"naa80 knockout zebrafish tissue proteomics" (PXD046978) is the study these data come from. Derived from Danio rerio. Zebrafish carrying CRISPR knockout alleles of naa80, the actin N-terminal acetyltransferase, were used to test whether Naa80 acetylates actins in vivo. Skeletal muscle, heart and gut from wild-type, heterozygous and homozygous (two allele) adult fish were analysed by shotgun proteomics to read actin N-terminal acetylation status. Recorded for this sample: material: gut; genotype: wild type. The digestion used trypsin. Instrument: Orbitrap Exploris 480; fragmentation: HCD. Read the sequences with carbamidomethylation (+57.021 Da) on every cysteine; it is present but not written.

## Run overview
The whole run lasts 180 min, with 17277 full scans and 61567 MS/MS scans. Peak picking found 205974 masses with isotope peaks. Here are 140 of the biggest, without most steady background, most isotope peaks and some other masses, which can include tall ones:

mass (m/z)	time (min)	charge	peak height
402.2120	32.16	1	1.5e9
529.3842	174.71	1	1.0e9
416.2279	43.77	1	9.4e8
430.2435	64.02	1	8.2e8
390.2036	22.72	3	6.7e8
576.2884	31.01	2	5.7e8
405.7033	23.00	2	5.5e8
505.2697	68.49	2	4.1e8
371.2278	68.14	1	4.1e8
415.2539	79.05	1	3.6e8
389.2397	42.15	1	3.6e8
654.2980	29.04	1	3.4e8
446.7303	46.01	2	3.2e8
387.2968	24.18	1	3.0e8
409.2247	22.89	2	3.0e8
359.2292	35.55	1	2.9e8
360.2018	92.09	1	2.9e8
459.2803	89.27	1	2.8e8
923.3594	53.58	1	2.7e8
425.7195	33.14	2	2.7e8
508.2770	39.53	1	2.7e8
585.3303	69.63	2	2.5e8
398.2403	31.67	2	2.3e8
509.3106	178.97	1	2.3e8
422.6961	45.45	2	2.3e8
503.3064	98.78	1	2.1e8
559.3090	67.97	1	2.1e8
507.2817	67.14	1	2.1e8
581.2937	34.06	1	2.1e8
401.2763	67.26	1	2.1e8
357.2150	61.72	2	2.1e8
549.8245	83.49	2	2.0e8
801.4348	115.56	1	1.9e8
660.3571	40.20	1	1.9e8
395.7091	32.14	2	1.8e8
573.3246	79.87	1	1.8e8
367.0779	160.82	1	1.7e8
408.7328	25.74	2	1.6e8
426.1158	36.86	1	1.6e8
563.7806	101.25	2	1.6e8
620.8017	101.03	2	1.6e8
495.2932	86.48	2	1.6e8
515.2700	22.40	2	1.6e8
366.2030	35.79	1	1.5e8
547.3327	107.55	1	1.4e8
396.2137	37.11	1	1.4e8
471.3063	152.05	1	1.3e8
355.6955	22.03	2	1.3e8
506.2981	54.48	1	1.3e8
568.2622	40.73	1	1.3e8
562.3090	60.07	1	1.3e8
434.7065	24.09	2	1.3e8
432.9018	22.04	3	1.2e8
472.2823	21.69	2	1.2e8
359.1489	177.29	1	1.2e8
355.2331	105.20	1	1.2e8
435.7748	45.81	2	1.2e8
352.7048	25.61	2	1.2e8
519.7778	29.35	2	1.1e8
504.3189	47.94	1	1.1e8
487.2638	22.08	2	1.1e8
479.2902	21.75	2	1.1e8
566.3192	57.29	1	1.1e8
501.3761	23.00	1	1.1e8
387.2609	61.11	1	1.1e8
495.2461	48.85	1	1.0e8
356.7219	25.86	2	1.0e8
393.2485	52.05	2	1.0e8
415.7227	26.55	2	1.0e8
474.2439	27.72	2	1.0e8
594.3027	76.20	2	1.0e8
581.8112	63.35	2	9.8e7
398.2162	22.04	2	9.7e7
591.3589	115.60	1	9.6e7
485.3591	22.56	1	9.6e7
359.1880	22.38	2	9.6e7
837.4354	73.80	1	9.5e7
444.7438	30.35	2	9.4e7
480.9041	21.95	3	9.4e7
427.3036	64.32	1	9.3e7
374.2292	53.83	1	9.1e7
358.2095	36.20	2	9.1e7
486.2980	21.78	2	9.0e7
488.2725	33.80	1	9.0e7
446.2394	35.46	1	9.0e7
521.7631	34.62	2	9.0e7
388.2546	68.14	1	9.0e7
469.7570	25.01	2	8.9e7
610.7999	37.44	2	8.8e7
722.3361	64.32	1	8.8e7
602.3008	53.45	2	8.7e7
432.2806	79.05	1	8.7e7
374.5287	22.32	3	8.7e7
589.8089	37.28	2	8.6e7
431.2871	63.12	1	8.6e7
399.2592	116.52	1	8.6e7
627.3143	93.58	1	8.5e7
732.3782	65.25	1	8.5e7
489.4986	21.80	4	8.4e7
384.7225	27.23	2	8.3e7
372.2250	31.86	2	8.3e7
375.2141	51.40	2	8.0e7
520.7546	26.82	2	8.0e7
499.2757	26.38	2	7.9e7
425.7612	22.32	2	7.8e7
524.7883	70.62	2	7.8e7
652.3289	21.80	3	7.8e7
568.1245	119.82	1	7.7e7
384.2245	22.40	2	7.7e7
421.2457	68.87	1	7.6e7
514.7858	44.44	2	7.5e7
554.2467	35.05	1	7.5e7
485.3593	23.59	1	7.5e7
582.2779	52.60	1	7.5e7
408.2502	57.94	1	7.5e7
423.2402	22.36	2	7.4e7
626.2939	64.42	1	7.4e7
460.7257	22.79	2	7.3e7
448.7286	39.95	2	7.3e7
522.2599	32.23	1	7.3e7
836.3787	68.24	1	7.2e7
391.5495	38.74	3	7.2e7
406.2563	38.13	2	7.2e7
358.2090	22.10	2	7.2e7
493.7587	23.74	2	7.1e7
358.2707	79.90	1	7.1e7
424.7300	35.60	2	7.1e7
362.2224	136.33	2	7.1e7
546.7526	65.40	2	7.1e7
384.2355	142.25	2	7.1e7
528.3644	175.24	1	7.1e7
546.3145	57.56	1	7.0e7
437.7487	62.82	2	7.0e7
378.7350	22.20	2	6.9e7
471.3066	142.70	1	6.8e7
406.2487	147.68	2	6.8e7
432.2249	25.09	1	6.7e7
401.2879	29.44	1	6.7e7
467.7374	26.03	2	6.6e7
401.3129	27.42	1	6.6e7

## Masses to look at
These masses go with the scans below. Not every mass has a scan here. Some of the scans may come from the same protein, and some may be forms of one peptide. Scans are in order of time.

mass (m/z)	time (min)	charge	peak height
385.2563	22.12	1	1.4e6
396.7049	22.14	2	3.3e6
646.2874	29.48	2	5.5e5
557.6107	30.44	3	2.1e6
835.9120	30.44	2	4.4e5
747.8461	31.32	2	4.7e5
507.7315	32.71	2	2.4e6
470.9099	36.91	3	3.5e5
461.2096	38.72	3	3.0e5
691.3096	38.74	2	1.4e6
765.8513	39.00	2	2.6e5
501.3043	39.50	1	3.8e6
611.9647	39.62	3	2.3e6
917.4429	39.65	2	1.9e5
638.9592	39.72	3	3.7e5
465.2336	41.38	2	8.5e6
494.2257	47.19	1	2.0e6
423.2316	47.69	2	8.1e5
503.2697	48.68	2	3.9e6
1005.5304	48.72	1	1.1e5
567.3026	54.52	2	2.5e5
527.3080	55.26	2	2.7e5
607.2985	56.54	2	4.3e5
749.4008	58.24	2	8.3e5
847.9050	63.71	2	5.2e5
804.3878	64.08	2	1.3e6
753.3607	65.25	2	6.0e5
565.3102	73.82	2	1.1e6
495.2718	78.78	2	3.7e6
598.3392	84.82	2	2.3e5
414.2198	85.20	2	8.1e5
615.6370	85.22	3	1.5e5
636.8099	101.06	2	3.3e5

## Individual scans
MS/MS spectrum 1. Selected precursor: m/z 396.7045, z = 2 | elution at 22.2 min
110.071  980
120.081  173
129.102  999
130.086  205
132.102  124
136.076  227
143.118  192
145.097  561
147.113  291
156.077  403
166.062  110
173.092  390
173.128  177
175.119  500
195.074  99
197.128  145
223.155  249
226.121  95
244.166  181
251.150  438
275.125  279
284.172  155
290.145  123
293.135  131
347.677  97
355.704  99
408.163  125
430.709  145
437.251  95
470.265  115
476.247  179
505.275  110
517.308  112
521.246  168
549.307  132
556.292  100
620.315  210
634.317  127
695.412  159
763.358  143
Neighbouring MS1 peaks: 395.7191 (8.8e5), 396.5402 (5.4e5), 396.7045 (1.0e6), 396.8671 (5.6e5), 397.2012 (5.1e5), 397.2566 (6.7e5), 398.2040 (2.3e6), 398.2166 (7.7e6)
Best hit: TAVIDHH 0.98
From: Dolichyl-diphosphooligosaccharide--protein glycosyltransferase 48 kDa subunit (ddost, Q6NYS8)
Matched peaks:
110.07  imm. H
145.10  a2
156.08  y1
173.09  b2
275.13  y2-H2O
620.32  y5
244.17  a3
521.25  y4
293.14  y2
408.16  y3

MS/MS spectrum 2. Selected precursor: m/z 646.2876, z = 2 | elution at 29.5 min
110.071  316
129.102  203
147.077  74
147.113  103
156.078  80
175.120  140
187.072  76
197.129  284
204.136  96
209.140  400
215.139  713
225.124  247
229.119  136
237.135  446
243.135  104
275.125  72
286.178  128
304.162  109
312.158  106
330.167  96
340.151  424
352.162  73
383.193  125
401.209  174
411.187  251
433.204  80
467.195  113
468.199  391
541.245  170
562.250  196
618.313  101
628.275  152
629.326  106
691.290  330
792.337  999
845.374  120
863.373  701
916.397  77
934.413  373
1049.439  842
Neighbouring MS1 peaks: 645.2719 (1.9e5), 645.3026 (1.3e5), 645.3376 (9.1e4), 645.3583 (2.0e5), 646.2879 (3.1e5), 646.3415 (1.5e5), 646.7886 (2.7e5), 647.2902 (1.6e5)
Best hit: ELDAATEEEER 0.99
From: Eukaryotic translation initiation factor 4 gamma 1a isoform X1 (eif4g1a, A0A8M3B020)
Matched peaks:
792.34  y6
1049.44  y9
215.14  a2
863.37  y7
340.15  b3-H2O
934.41  y8
691.29  y5
411.19  b4-H2O
225.12  b2-H2O
562.25  y4
175.12  y1
229.12  internal LD
845.37  y7-H2O
304.16  y2
243.14  b2
330.17  a3
433.20  y3
916.40  y8-H2O
187.07  internal DA

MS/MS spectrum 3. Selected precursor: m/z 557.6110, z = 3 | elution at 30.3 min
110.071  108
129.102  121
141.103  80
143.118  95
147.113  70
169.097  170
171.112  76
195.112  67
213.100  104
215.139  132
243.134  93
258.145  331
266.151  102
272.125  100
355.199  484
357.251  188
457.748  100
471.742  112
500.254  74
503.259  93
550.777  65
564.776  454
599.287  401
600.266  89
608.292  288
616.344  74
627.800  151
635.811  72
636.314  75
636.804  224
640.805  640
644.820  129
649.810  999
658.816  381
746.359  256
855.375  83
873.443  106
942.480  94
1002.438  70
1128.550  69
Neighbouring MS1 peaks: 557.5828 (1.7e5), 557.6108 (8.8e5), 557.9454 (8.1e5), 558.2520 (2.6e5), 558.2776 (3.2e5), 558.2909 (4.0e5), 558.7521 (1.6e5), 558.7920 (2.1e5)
Best hit: VGDVTHHPVGESTPPAA 0.99
From: Dolichyl-diphosphooligosaccharide--protein glycosyltransferase 48 kDa subunit (ddost, Q6NYS8)
Matched peaks:
649.81  b13-H2O²⁺
355.20  y4
564.78  b11²⁺
599.29  b12-H2O²⁺
658.82  b13²⁺
258.15  y3
608.29  b12²⁺
746.36  b7
169.10  internal PA
129.10  a2
471.74  b9²⁺
110.07  imm. H
266.15  internal PPA
272.13  b3
942.48  b9
141.10  internal PA-CO
500.25  b10²⁺
1128.55  b11
195.11  internal PP

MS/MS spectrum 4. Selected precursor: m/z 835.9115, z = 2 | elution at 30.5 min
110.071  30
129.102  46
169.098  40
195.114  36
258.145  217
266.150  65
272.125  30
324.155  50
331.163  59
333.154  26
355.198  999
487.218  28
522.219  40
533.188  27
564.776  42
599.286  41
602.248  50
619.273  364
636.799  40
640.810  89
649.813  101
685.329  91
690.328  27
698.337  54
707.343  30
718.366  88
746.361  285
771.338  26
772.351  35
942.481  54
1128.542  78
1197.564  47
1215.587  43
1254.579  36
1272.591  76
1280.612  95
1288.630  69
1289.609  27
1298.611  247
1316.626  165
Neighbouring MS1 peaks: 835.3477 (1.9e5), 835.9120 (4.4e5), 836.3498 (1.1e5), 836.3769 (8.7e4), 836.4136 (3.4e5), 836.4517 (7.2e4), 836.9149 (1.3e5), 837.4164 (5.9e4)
The same neutral mass as scan 3, in a different charge state and at about the same time. The peaks in common include that scan's b3, b7, b9, b11, b11²⁺, y3 and y4.
Best hit: VGDVTHHPVGESTPPAA 0.90
From: Dolichyl-diphosphooligosaccharide--protein glycosyltransferase 48 kDa subunit (ddost, Q6NYS8)
Matched peaks:
355.20  y4
746.36  b7
1298.61  b13-H2O
258.15  y3
1316.63  b13
649.81  b13-H2O²⁺
718.37  a7
1128.54  b11
1288.63  a13
266.15  internal PPA
942.48  b9
698.34  b14-H2O²⁺
1197.56  b12-H2O
129.10  a2
1215.59  b12
564.78  b11²⁺
599.29  b12-H2O²⁺
169.10  internal PA
195.11  internal PP
707.34  b14²⁺
110.07  imm. H
272.13  b3

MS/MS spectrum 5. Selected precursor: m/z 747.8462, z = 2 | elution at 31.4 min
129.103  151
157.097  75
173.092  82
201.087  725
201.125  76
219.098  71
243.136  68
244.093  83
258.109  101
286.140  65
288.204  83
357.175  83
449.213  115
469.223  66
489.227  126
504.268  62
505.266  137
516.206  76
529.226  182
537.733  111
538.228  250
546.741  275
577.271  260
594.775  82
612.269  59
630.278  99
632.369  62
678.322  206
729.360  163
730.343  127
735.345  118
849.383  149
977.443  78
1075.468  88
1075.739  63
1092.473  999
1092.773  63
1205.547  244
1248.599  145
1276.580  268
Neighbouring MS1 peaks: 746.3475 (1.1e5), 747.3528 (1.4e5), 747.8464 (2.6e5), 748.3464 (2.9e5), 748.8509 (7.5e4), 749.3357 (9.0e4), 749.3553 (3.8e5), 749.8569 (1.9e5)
Best hit: RYEQTGNQDLAEA 0.99
From: Dolichyl-diphosphooligosaccharide--protein glycosyltransferase 48 kDa subunit (ddost, Q6NYS8)
Matched peaks:
1092.47  b9
201.09  y2-H2O
546.74  b9²⁺
1276.58  b11
577.27  b4
538.23  b9-NH3²⁺
1205.55  b10
678.32  b5
849.38  b7
1248.60  a11
489.23  b8²⁺
735.35  b6
449.21  b3
537.73  b9-H2O²⁺
258.11  internal EQ
630.28  b11-NH3²⁺
357.18  internal QDL
244.09  internal QD
594.78  b10-NH3²⁺
977.44  b8
219.10  y2

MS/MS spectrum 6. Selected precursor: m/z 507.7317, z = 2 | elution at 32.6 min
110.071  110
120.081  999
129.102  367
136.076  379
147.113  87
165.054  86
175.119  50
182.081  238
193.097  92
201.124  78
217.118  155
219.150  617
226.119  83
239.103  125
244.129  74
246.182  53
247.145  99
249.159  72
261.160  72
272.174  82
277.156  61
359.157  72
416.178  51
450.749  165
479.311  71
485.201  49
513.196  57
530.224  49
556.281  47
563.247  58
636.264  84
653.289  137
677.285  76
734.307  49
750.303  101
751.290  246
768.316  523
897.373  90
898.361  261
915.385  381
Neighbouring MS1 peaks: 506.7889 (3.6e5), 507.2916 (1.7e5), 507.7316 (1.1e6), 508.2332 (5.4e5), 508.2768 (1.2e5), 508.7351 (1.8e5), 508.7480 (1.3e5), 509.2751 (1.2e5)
Best hit: VFDKDGNGY 0.99
From: Calmodulin (calm1a, Q6PI52)
Matched peaks:
120.08  imm. F
219.15  a2
768.32  y7
915.39  y8
136.08  imm. Y
898.36  y8-NH3
751.29  y7-NH3
182.08  y1
653.29  y6
239.10  y2
750.30  y7-H2O
247.15  b2
897.37  y8-H2O
636.26  y6-NH3
244.13  internal DK
359.16  internal DKD
416.18  internal DKDG

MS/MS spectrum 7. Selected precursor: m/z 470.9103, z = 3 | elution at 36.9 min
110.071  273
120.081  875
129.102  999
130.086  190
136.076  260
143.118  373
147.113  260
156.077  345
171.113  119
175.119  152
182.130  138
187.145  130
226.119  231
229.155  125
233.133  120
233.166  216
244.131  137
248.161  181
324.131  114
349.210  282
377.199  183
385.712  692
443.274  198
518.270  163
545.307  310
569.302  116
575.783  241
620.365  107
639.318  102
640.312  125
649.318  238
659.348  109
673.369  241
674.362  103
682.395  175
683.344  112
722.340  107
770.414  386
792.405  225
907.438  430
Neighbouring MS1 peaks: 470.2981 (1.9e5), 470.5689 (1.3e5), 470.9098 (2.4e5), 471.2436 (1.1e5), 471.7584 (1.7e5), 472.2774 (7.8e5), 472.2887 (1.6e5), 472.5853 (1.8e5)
Best hit: LFDKDGDGTITTK 0.99
From: Calmodulin (calm1a, Q6PI52)
Matched peaks:
129.10  y1-H2O
120.08  imm. F
907.44  y9
349.21  y3
147.11  y1
575.78  y11²⁺
649.32  y12²⁺
792.41  y8
233.17  a2
130.09  y1-NH3
248.16  y2
518.27  y10²⁺
244.13  b4-NH3²⁺
640.31  y12-H2O²⁺
620.37  y6

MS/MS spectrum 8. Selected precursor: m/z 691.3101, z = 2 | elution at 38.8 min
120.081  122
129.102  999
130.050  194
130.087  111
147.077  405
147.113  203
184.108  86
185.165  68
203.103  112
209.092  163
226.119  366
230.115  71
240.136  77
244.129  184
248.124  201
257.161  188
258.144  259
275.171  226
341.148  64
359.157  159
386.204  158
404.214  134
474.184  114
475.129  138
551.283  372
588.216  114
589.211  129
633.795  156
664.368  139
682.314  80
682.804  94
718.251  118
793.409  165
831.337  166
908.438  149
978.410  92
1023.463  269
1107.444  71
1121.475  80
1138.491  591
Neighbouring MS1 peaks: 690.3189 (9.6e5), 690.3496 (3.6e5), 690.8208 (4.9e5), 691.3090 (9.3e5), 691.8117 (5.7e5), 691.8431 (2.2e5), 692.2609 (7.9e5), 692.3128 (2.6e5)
Best hit: DKDDDEIFEQK 0.99
From: Eukaryotic translation initiation factor 4 gamma 1a isoform X1 (eif4g1a, A0A8M3B020)
Matched peaks:
129.10  y1-H2O
1138.49  y9
551.28  y4
226.12  b2-H2O
1023.46  y8
258.14  y2-NH3
275.17  y2
147.11  y1
257.16  y2-H2O
244.13  b2
831.34  b7
793.41  y6
359.16  b3
386.20  y3-H2O
633.80  y10²⁺
908.44  y7
664.37  y5
475.13  internal DDDE
404.21  y3
589.21  b5
120.08  imm. F
718.25  b6
474.18  b4
130.09  y1-NH3
978.41  b8
1107.44  b9
341.15  b3-H2O

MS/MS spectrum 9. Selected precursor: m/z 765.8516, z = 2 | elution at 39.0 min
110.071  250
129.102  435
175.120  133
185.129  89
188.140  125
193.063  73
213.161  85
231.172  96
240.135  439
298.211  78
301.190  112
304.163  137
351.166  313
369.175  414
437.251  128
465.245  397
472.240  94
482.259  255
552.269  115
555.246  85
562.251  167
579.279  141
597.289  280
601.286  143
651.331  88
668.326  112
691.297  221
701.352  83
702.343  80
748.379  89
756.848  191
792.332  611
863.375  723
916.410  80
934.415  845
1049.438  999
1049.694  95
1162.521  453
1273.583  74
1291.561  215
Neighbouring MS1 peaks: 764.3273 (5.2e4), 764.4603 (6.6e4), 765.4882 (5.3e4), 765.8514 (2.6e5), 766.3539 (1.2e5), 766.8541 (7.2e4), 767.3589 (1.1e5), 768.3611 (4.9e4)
Against scan 2, the neutral mass is about 239.13 Da heavier. Shared peaks include that scan's y1, y2, y4, y5, y6, y7, y8 and y9. Moved by the same mass: that scan's b2 to 482.26 (b4 here).
Best hit: (pyro)-QKELDAATEEEER 0.99
From: Eukaryotic translation initiation factor 4 gamma 1a isoform X1 (eif4g1a, A0A8M3B020)
Matched peaks:
1049.44  y9
934.42  y8
863.38  y7
792.33  y6
1162.52  y10
240.14  b2
369.18  b3
351.17  b3-H2O
597.29  b5
482.26  b4
691.30  y5
1291.56  y11
756.85  parent-H2O²⁺
562.25  y4
579.28  b5-H2O
304.16  y2
175.12  y1
668.33  b6
916.41  y8-H2O

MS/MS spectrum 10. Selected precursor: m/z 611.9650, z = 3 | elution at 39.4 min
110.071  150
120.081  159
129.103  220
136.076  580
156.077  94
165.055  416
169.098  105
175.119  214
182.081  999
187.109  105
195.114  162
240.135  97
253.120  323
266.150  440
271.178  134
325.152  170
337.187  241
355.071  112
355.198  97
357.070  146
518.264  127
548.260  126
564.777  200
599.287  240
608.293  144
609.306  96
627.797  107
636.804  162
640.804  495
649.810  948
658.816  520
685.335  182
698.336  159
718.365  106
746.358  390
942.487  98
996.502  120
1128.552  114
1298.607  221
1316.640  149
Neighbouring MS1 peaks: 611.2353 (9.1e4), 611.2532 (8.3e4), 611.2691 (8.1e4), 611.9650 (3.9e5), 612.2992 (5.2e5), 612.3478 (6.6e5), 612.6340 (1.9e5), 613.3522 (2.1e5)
Against scan 3, this peptide measures about 163.06 Da heavier. Recurring here: scan 3's b7, b9, b11, b11²⁺, b12²⁺ and b13²⁺. Moved by the same mass: that scan's y4 to 518.26 (y5 here).
Best hit: VGDVTHHPVGESTPPAAY 0.90
From: Dolichyl-diphosphooligosaccharide--protein glycosyltransferase 48 kDa subunit (ddost, Q6NYS8)
Matched peaks:
182.08  y1
649.81  b13-H2O²⁺
136.08  imm. Y
658.82  b13²⁺
266.15  internal PPA
746.36  b7
253.12  y2
337.19  internal PPAA
599.29  b12-H2O²⁺
1298.61  b13-H2O
129.10  a2
564.78  b11²⁺
195.11  internal PP
698.34  b14-H2O²⁺
110.07  imm. H
1316.64  b13
608.29  b12²⁺
518.26  y5
1128.55  b11
718.37  a7
169.10  internal PA
942.49  b9
240.14  internal PAA
609.31  b6

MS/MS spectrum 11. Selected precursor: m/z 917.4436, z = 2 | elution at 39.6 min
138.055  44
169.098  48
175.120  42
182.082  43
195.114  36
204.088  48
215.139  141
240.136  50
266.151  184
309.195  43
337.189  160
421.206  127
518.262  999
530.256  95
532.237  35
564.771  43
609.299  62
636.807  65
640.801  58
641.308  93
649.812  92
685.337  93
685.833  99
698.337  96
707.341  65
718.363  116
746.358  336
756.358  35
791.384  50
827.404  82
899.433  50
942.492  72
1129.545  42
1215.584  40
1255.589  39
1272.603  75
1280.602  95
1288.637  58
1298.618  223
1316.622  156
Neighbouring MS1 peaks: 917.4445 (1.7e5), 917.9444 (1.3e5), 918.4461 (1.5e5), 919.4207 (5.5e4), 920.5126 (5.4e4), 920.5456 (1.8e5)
The same neutral mass as scan 10, at another charge and at about the same time. The peaks in common include that scan's b6, b7, b9, b11²⁺, b13, y1 and y5.
Best hit: VGDVTHHPVGESTPPAAY 0.99
From: Dolichyl-diphosphooligosaccharide--protein glycosyltransferase 48 kDa subunit (ddost, Q6NYS8)
Matched peaks:
518.26  y5
746.36  b7
1298.62  b13-H2O
266.15  internal PPA
337.19  internal PPAA
1316.62  b13
421.21  y4
718.36  a7
698.34  b14-H2O²⁺
649.81  b13-H2O²⁺
942.49  b9
707.34  b14²⁺
609.30  b6
791.38  b16²⁺
240.14  internal PAA
169.10  internal PA
182.08  y1
564.77  b11²⁺
1215.58  b12
195.11  internal PP

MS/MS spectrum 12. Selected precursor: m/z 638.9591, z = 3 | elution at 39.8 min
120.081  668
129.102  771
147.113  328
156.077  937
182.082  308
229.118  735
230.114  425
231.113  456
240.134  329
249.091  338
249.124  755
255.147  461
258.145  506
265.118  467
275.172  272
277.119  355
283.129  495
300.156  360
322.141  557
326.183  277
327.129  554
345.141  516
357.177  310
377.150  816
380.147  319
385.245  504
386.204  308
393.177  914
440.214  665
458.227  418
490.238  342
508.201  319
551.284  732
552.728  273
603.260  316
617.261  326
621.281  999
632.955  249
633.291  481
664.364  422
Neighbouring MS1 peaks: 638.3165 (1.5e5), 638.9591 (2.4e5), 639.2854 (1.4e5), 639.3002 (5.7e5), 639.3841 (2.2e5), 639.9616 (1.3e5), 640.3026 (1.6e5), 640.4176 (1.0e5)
Against scan 8, this peptide measures about 533.25 Da heavier. Recurring here: that scan's y1, y2, y4 and y5.
Best hit: EFEKDKDDDEIFEQK 0.90
From: Eukaryotic translation initiation factor 4 gamma 1a isoform X1 (eif4g1a, A0A8M3B020)
Matched peaks:
129.10  y1-H2O
249.12  a2
551.28  y4
120.08  imm. F
258.15  y2-NH3
633.29  parent-NH3³⁺
664.36  y5
277.12  b2
147.11  y1
386.20  y3-H2O
552.73  b9-H2O²⁺
275.17  y2
632.96  parent-H2O³⁺

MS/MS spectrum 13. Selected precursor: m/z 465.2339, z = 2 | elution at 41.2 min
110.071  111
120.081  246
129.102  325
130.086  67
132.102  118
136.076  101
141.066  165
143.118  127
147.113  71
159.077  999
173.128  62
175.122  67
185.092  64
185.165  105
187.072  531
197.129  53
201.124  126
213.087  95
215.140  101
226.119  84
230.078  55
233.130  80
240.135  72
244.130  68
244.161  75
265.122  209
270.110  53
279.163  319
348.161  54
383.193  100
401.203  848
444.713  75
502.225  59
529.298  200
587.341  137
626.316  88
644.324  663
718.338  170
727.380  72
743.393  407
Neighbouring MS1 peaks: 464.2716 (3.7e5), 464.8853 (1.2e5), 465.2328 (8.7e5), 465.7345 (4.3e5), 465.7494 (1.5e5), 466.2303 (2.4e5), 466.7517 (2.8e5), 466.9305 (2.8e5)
Best hit: DAVDKPDGL 0.99
From: Carbonic anhydrase (ca2, A0A8M1PBD2)
Matched peaks:
159.08  a2
401.20  y4
644.32  y6
187.07  b2
743.39  y7
529.30  y5
132.10  y1
383.19  y4-H2O
213.09  internal PD
626.32  b6
244.13  internal DK
185.09  internal PD-CO
270.11  internal PDG

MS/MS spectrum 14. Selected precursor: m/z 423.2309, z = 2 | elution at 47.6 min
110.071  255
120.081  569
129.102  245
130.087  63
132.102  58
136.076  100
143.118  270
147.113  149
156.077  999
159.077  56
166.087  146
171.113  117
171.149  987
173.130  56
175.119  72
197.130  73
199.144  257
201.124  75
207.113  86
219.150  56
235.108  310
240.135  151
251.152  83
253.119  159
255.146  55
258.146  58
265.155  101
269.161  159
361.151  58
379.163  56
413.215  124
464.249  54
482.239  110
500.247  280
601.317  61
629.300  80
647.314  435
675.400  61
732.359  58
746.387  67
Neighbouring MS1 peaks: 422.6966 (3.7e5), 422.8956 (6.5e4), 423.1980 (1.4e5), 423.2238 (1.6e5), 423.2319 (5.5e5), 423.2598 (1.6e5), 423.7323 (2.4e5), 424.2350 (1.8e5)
Best hit: VVFSGSLH 0.99
From: Dolichyl-diphosphooligosaccharide--protein glycosyltransferase 48 kDa subunit (ddost, Q6NYS8)
Matched peaks:
156.08  y1
171.15  a2
120.08  imm. F
647.31  y6
235.11  internal FS
500.25  y5
199.14  b2
110.07  imm. H
269.16  y2
240.14  internal GSL-H2O
413.22  y4
482.24  y5-H2O
207.11  y4²⁺
251.15  y2-H2O
629.30  y6-H2O
201.12  internal SL
746.39  y7
258.15  internal GSL
379.16  internal FSGS
173.13  internal SL-CO

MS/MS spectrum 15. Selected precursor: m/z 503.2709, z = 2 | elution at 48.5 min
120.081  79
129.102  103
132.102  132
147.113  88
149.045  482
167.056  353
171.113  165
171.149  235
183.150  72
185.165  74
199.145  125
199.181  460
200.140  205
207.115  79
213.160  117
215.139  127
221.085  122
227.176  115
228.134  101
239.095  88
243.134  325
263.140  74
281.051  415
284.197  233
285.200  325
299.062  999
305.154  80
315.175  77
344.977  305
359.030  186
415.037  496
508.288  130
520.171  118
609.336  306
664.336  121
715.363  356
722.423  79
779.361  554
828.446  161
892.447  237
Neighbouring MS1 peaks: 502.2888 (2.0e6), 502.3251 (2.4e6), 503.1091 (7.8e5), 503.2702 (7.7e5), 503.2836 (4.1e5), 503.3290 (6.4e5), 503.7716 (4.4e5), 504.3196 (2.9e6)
Best hit: ILDAM(ox)DAIK 0.95
From: Carbonic anhydrase (ca2, A0A8M1PBD2)
Matched peaks:
779.36  y7
199.18  a2
715.36  y7-CH4SO
892.45  y8
828.45  y8-CH4SO
664.34  y6
227.18  b2
129.10  y1-H2O
147.11  y1

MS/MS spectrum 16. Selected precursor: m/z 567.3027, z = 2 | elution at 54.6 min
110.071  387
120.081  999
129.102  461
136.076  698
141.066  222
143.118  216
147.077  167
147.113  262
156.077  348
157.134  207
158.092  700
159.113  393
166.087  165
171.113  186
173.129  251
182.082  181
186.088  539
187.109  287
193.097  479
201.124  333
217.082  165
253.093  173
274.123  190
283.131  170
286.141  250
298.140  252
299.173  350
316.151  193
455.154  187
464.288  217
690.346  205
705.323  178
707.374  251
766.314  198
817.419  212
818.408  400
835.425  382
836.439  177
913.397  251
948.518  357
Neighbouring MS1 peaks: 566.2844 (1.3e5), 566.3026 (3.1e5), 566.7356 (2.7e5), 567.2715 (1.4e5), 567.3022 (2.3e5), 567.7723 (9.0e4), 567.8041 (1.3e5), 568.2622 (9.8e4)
Best hit: NALQQDGFIK 0.99
From: Uncharacterized protein LOC405880 (tm6sf2a, A0A8N1TQE5)
Matched peaks:
120.08  imm. F
158.09  a2
186.09  b2
129.10  y1-H2O
818.41  y7-NH3
835.43  y7
948.52  y8
299.17  b3
147.11  y1
707.37  y6
464.29  y4
817.42  y7-H2O
690.35  y6-NH3

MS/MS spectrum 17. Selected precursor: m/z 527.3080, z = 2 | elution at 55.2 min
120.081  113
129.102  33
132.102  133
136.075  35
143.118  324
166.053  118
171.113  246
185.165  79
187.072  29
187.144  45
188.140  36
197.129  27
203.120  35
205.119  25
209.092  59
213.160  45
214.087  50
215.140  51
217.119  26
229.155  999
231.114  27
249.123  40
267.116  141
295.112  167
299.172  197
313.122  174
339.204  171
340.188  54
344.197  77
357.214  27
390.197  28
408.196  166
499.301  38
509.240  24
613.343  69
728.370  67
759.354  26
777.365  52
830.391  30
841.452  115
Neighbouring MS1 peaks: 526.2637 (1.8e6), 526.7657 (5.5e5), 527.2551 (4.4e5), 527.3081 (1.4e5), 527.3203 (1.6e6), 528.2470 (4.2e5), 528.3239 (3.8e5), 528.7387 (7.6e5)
Best hit: VLLDNPNIR 0.85
From: Dolichyl-diphosphooligosaccharide--protein glycosyltransferase 48 kDa subunit (ddost, Q6NYS8)
Matched peaks:
841.45  y7
185.17  a2
613.34  y5
728.37  y6
213.16  b2
499.30  y4

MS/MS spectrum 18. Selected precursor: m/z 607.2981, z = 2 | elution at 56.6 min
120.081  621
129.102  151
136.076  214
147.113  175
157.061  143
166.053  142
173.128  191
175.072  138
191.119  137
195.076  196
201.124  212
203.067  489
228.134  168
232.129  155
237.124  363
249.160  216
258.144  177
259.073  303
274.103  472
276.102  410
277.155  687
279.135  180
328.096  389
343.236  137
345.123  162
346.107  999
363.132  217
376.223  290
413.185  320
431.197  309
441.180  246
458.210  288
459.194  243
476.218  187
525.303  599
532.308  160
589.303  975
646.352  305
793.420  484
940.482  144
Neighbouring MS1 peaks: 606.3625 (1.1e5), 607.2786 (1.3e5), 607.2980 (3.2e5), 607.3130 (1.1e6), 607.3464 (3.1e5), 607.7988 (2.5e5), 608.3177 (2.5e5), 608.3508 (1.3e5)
Best hit: SDAFFNSAVQK 0.99
From: Dolichyl-diphosphooligosaccharide--protein glycosyltransferase 48 kDa subunit (ddost, Q6NYS8)
Matched peaks:
120.08  imm. F
203.07  b2
793.42  y7
274.10  b3
646.35  y6
258.14  y2-NH3
147.11  y1
532.31  y5
129.10  y1-H2O
940.48  y8
175.07  a2

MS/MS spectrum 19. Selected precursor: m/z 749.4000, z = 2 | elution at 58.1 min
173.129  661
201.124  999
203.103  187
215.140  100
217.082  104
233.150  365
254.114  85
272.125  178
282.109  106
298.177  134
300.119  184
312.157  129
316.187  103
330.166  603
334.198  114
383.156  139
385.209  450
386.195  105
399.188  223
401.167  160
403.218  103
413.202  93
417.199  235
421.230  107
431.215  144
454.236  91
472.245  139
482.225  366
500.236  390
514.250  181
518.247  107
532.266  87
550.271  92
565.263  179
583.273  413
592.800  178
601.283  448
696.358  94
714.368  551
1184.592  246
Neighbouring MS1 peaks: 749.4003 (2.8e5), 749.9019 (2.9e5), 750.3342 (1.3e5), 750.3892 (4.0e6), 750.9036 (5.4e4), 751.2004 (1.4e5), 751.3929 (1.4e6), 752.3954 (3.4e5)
Best hit: SIIPADQLQQEQK 0.30
From: Uncharacterized protein LOC405880 (tm6sf2a, A0A8N1TQE5), if the peptide is right
Matched peaks:
201.12  b2
173.13  a2
500.24  y8-NH3²⁺
1184.59  y10
592.80  y10²⁺
532.27  y4

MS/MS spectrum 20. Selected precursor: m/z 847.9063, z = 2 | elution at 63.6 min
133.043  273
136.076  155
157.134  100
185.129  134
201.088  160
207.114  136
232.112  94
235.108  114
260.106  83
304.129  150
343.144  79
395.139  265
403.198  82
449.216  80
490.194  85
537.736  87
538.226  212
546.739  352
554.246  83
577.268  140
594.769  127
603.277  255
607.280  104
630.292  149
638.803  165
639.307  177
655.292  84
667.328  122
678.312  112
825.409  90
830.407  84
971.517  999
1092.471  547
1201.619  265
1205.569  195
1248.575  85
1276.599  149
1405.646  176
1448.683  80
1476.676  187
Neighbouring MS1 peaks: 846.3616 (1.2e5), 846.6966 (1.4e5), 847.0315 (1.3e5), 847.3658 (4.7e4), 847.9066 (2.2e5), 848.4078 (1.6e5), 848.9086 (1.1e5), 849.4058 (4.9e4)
Against scan 5, this peptide measures about 200.12 Da heavier. Recurring here: scan 5's b3, b4, b5, b9, b9²⁺, b10 and b11.
Best hit: RYEQTGNQDLAEALS 0.99
From: Dolichyl-diphosphooligosaccharide--protein glycosyltransferase 48 kDa subunit (ddost, Q6NYS8)
Matched peaks:
1092.47  b9
546.74  b9²⁺
603.28  b10²⁺
538.23  b9-NH3²⁺
1205.57  b10
1476.68  b13
639.31  b11²⁺ iso1
1405.65  b12
638.80  b11²⁺
201.09  internal AE
136.08  imm. Y
1276.60  b11
630.29  b11-NH3²⁺
577.27  b4
185.13  internal LA
594.77  b10-NH3²⁺
678.31  b5
157.13  internal LA-CO
537.74  b9-H2O²⁺
1448.68  a13
449.22  b3

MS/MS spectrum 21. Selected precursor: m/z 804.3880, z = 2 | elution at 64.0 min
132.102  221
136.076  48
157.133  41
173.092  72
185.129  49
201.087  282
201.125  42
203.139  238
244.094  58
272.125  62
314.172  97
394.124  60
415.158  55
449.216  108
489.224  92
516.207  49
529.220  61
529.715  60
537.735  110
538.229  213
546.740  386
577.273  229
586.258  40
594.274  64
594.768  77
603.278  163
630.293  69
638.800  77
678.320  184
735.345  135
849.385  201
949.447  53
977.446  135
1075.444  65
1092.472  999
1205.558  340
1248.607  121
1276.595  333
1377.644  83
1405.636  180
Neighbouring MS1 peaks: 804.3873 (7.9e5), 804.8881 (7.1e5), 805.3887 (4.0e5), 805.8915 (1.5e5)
Against scan 20, the neutral mass is about 87.04 Da lighter. Shared peaks include that scan's b5, b9, b9²⁺, b10, b10²⁺, b11, b11²⁺ and b12.
Best hit: RYEQTGNQDLAEAL 0.99
From: Dolichyl-diphosphooligosaccharide--protein glycosyltransferase 48 kDa subunit (ddost, Q6NYS8)
Matched peaks:
1092.47  b9
546.74  b9²⁺
1205.56  b10
1276.60  b11
201.09  internal AE
203.14  y2
577.27  b4
132.10  y1
538.23  b9-NH3²⁺
849.39  b7
678.32  b5
1405.64  b12
603.28  b10²⁺
735.35  b6
977.45  b8
537.74  b9-H2O²⁺
449.22  b3
314.17  y3-H2O
489.22  b8²⁺
1377.64  a12
594.77  b10-NH3²⁺
638.80  b11²⁺
173.09  internal AE-CO
630.29  b11-NH3²⁺
1075.44  b9-NH3
594.27  b10-H2O²⁺
272.13  internal AEA
244.09  internal QD
415.16  internal GNQD
949.45  a8
185.13  y2-H2O
136.08  imm. Y

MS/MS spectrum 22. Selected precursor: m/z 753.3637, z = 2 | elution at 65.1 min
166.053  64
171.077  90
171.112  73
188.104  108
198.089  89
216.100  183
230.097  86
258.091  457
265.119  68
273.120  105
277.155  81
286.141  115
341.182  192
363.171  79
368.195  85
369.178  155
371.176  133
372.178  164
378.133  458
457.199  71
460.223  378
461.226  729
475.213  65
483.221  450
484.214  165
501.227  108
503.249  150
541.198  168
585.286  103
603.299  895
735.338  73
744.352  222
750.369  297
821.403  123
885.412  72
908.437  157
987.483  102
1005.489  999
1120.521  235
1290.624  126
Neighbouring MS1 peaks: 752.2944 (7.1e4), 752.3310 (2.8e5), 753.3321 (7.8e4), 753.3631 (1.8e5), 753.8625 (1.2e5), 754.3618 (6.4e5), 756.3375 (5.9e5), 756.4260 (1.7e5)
Best hit: QSGLDPSAFPTEEK 0.99
From: Methylthioribulose-1-phosphate dehydratase (apip, Q66I75)
Matched peaks:
1005.49  y9
603.30  y5
483.22  b5-H2O
750.37  y6
1120.52  y10
744.35  parent-H2O²⁺
216.10  b2
908.44  y8
369.18  b4-NH3
503.25  y9²⁺
1290.62  y12
821.40  y7
286.14  internal GLD
188.10  a2
501.23  b5
273.12  b3
585.29  y5-H2O
987.48  y9-H2O
198.09  b2-H2O
368.20  b4-H2O
171.11  internal GL
885.41  b9-H2O

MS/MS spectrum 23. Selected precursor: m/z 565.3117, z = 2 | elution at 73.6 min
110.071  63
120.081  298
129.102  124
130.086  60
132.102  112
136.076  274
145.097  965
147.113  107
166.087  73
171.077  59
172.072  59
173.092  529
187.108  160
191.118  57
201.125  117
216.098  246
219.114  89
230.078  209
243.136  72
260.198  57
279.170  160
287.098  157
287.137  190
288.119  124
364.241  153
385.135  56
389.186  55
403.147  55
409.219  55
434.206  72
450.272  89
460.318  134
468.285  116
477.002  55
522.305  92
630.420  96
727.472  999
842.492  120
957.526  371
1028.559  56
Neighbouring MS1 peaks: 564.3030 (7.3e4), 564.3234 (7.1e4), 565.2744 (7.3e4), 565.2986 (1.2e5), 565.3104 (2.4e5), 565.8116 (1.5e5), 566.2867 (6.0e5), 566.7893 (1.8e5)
Best hit: TADDPGLSLIK 0.99
From: Dolichyl-diphosphooligosaccharide--protein glycosyltransferase 48 kDa subunit (ddost, Q6NYS8)
Matched peaks:
727.47  y7
145.10  a2
173.09  b2
957.53  y9
364.24  y7²⁺
460.32  y4
129.10  y1-H2O
288.12  b3
842.49  y8
201.13  internal LS
468.29  internal PGLSL
147.11  y1
630.42  y6
130.09  y1-NH3
260.20  y2
1028.56  y10
385.14  b4-H2O
403.15  b4

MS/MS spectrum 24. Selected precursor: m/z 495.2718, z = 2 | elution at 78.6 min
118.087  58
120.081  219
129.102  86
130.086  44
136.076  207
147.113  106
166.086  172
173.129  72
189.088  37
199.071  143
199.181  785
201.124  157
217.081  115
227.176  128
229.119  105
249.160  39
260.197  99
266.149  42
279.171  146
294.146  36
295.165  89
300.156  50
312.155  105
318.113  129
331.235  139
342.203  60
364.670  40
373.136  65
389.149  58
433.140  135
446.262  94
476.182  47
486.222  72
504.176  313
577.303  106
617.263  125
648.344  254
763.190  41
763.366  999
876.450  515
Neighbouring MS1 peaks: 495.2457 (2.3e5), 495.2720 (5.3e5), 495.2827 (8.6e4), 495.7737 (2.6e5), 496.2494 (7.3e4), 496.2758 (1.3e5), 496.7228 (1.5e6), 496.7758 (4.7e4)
Compared with scan 15, the neutral mass is about 16.00 Da lighter. Shared peaks include scan 15's b2 and y1. Shifted by that mass: that scan's y6 to 648.34, y7 to 763.37, y8 to 876.45.
Best hit: ILDAMDAIK 0.99
From: Carbonic anhydrase (ca2, A0A8M1PBD2)
Matched peaks:
763.37  y7
199.18  a2
876.45  y8
648.34  y6
201.12  internal LD-CO
331.24  y3
433.14  internal DAMD
318.11  internal DAM
227.18  b2
147.11  y1
577.30  y5
229.12  internal LD
260.20  y2
446.26  y4
129.10  y1-H2O
342.20  b3
389.15  internal AMDA
300.16  internal LDA
130.09  y1-NH3

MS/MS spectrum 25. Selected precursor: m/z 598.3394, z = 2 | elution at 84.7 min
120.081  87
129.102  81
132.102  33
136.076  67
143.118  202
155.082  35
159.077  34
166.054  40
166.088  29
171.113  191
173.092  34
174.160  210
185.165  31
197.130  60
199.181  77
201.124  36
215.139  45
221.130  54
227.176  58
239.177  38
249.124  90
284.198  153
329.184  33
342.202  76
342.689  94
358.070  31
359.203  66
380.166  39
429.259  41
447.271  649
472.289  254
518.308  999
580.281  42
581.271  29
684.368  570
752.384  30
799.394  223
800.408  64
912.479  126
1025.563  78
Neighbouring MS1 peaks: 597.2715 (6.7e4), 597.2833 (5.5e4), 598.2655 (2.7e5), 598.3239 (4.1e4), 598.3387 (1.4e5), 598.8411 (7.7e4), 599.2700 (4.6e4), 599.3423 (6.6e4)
Best hit: AVLLDPDLPSR 0.99
From: N-acetyltransferase 16, like isoform X1 (nat16l, F1QKD7)
Matched peaks:
684.37  y6
472.29  y4
799.39  y7
143.12  a2
171.11  b2
284.20  b3
912.48  y8
342.69  y6²⁺
1025.56  y9
342.20  internal LLD
359.20  y3

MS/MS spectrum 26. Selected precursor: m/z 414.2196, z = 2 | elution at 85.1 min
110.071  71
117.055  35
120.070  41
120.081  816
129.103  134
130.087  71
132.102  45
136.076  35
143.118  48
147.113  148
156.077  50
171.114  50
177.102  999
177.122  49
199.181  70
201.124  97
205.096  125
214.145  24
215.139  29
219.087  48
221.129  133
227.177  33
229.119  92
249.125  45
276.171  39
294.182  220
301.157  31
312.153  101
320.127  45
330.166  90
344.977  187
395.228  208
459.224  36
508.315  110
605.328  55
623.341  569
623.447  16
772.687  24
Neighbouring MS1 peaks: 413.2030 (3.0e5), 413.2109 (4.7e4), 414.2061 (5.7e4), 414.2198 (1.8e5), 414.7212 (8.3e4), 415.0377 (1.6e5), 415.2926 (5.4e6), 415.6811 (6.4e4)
Best hit: GFDLTFK 0.95
From: Dolichyl-diphosphooligosaccharide--protein glycosyltransferase 48 kDa subunit (ddost, Q6NYS8)
Matched peaks:
177.10  a2
120.08  imm. F
623.34  y5
294.18  y2
395.23  y3
147.11  y1
129.10  y1-H2O
221.13  internal TF-CO
205.10  b2
508.32  y4
201.12  internal DL-CO
229.12  internal DL
330.17  internal DLT
130.09  y1-NH3
605.33  y5-H2O
249.13  internal TF
320.13  b3
276.17  y2-H2O
215.14  internal LT

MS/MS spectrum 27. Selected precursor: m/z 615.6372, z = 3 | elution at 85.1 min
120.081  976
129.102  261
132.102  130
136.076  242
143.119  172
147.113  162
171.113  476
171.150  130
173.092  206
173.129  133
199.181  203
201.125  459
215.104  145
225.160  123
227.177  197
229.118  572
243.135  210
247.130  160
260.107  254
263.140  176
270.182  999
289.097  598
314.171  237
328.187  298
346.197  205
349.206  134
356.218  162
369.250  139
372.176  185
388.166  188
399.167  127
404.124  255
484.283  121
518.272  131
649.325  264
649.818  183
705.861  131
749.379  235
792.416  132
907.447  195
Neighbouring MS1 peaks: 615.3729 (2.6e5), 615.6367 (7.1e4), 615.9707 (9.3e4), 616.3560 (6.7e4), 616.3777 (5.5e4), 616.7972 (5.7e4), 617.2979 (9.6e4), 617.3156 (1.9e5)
Compared with scan 7, the neutral mass is about 434.18 Da heavier. Recurring here: scan 7's y1, y3, y8, y9, y10²⁺ and y12²⁺.
Best hit: EAFSLFDKDGDGTITTK 0.99
From: Calmodulin (calm1a, Q6PI52)
Matched peaks:
120.08  imm. F
649.33  y12²⁺
129.10  y1-H2O
749.38  y14²⁺
173.09  a2
907.45  y9
147.11  y1
349.21  y3
792.42  y8
705.86  y13²⁺
518.27  y10²⁺

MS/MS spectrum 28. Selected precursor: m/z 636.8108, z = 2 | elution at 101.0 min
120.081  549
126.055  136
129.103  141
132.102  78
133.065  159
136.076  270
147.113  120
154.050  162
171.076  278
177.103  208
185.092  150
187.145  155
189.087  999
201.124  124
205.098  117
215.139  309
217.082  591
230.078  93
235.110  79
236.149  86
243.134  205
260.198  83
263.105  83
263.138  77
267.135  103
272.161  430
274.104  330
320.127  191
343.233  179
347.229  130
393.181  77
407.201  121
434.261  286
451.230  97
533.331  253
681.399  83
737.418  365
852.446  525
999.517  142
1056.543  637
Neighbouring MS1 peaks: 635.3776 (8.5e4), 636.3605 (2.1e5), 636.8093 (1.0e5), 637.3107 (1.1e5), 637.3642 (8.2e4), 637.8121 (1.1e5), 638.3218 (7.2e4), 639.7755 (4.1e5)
Best hit: SEGFDGFVSSLK 0.99
From: N-acetyltransferase 16, like isoform X1 (nat16l, F1QKD7)
Matched peaks:
189.09  a2
1056.54  y10
217.08  b2
120.08  imm. F
852.45  y8
737.42  y7
274.10  b3
434.26  y4
533.33  y5
177.10  internal GF-CO
320.13  internal GFD
999.52  y9
129.10  y1-H2O
347.23  y3
201.12  internal SL
147.11  y1
205.10  internal GF
260.20  y2
263.11  internal FD
235.11  internal FD-CO

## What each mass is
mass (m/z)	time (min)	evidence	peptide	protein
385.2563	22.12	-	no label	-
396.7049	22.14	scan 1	TAVIDHH	ddost
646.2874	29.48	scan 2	ELDAATEEEER	eif4g1a
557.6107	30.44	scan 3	VGDVTHHPVGESTPPAA	ddost
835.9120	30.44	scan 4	VGDVTHHPVGESTPPAA	ddost
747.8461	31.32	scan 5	RYEQTGNQDLAEA	ddost
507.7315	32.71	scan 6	VFDKDGNGY	calm1a
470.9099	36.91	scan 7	LFDKDGDGTITTK	calm1a
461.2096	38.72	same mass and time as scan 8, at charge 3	DKDDDEIFEQK	eif4g1a
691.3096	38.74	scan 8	DKDDDEIFEQK	eif4g1a
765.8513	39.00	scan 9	(pyro)-QKELDAATEEEER	eif4g1a
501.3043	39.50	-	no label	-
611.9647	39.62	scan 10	VGDVTHHPVGESTPPAAY	ddost
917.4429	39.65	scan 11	VGDVTHHPVGESTPPAAY	ddost
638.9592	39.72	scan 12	EFEKDKDDDEIFEQK	eif4g1a
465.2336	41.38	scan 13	DAVDKPDGL	ca2
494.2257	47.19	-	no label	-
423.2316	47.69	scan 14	VVFSGSLH	ddost
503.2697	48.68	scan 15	ILDAM(ox)DAIK	ca2
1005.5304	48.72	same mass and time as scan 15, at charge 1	ILDAM(ox)DAIK	ca2
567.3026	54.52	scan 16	NALQQDGFIK	tm6sf2a
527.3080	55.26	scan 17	VLLDNPNIR	ddost
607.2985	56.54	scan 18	SDAFFNSAVQK	ddost
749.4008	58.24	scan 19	SIIPADQLQQEQK (only a guess)	tm6sf2a, if the peptide is right
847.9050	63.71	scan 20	RYEQTGNQDLAEALS	ddost
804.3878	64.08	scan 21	RYEQTGNQDLAEAL	ddost
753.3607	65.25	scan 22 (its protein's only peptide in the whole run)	QSGLDPSAFPTEEK	apip (rests on one peptide)
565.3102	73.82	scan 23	TADDPGLSLIK	ddost
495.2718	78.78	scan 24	ILDAMDAIK	ca2
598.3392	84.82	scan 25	AVLLDPDLPSR	nat16l
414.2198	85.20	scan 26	GFDLTFK	ddost
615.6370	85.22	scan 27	EAFSLFDKDGDGTITTK	calm1a
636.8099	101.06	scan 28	SEGFDGFVSSLK	nat16l

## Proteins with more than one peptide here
- Scans 1, 3, 4, 5, 10, 11, 14, 17, 18, 20, 21, 23 and 26: 11 peptides of Dolichyl-diphosphooligosaccharide--protein glycosyltransferase 48 kDa subunit (ddost, Q6NYS8). These scans cover residues 34-42, 56-73, 139-145, 240-247, 250-260, 267-281 and 293-310 of its 441 residues.
- Scans 2, 8, 9 and 12: 4 peptides of Eukaryotic translation initiation factor 4 gamma 1a isoform X1 (eif4g1a, A0A8M3B020). These scans cover residues 873-900 of its 1640 residues.
- Scans 6, 7 and 27: 3 peptides of Calmodulin (calm1a, Q6PI52). These scans cover residues 15-31 and 92-100 of its 149 residues.
- Scans 13, 15 and 24: 2 peptides of Carbonic anhydrase (ca2, A0A8M1PBD2). These scans cover residues 132-140 and 159-167 of its 260 residues.
- Scans 25 and 28: 2 peptides of N-acetyltransferase 16, like isoform X1 (nat16l, F1QKD7). These scans cover residues 147-158 and 185-195 of its 328 residues.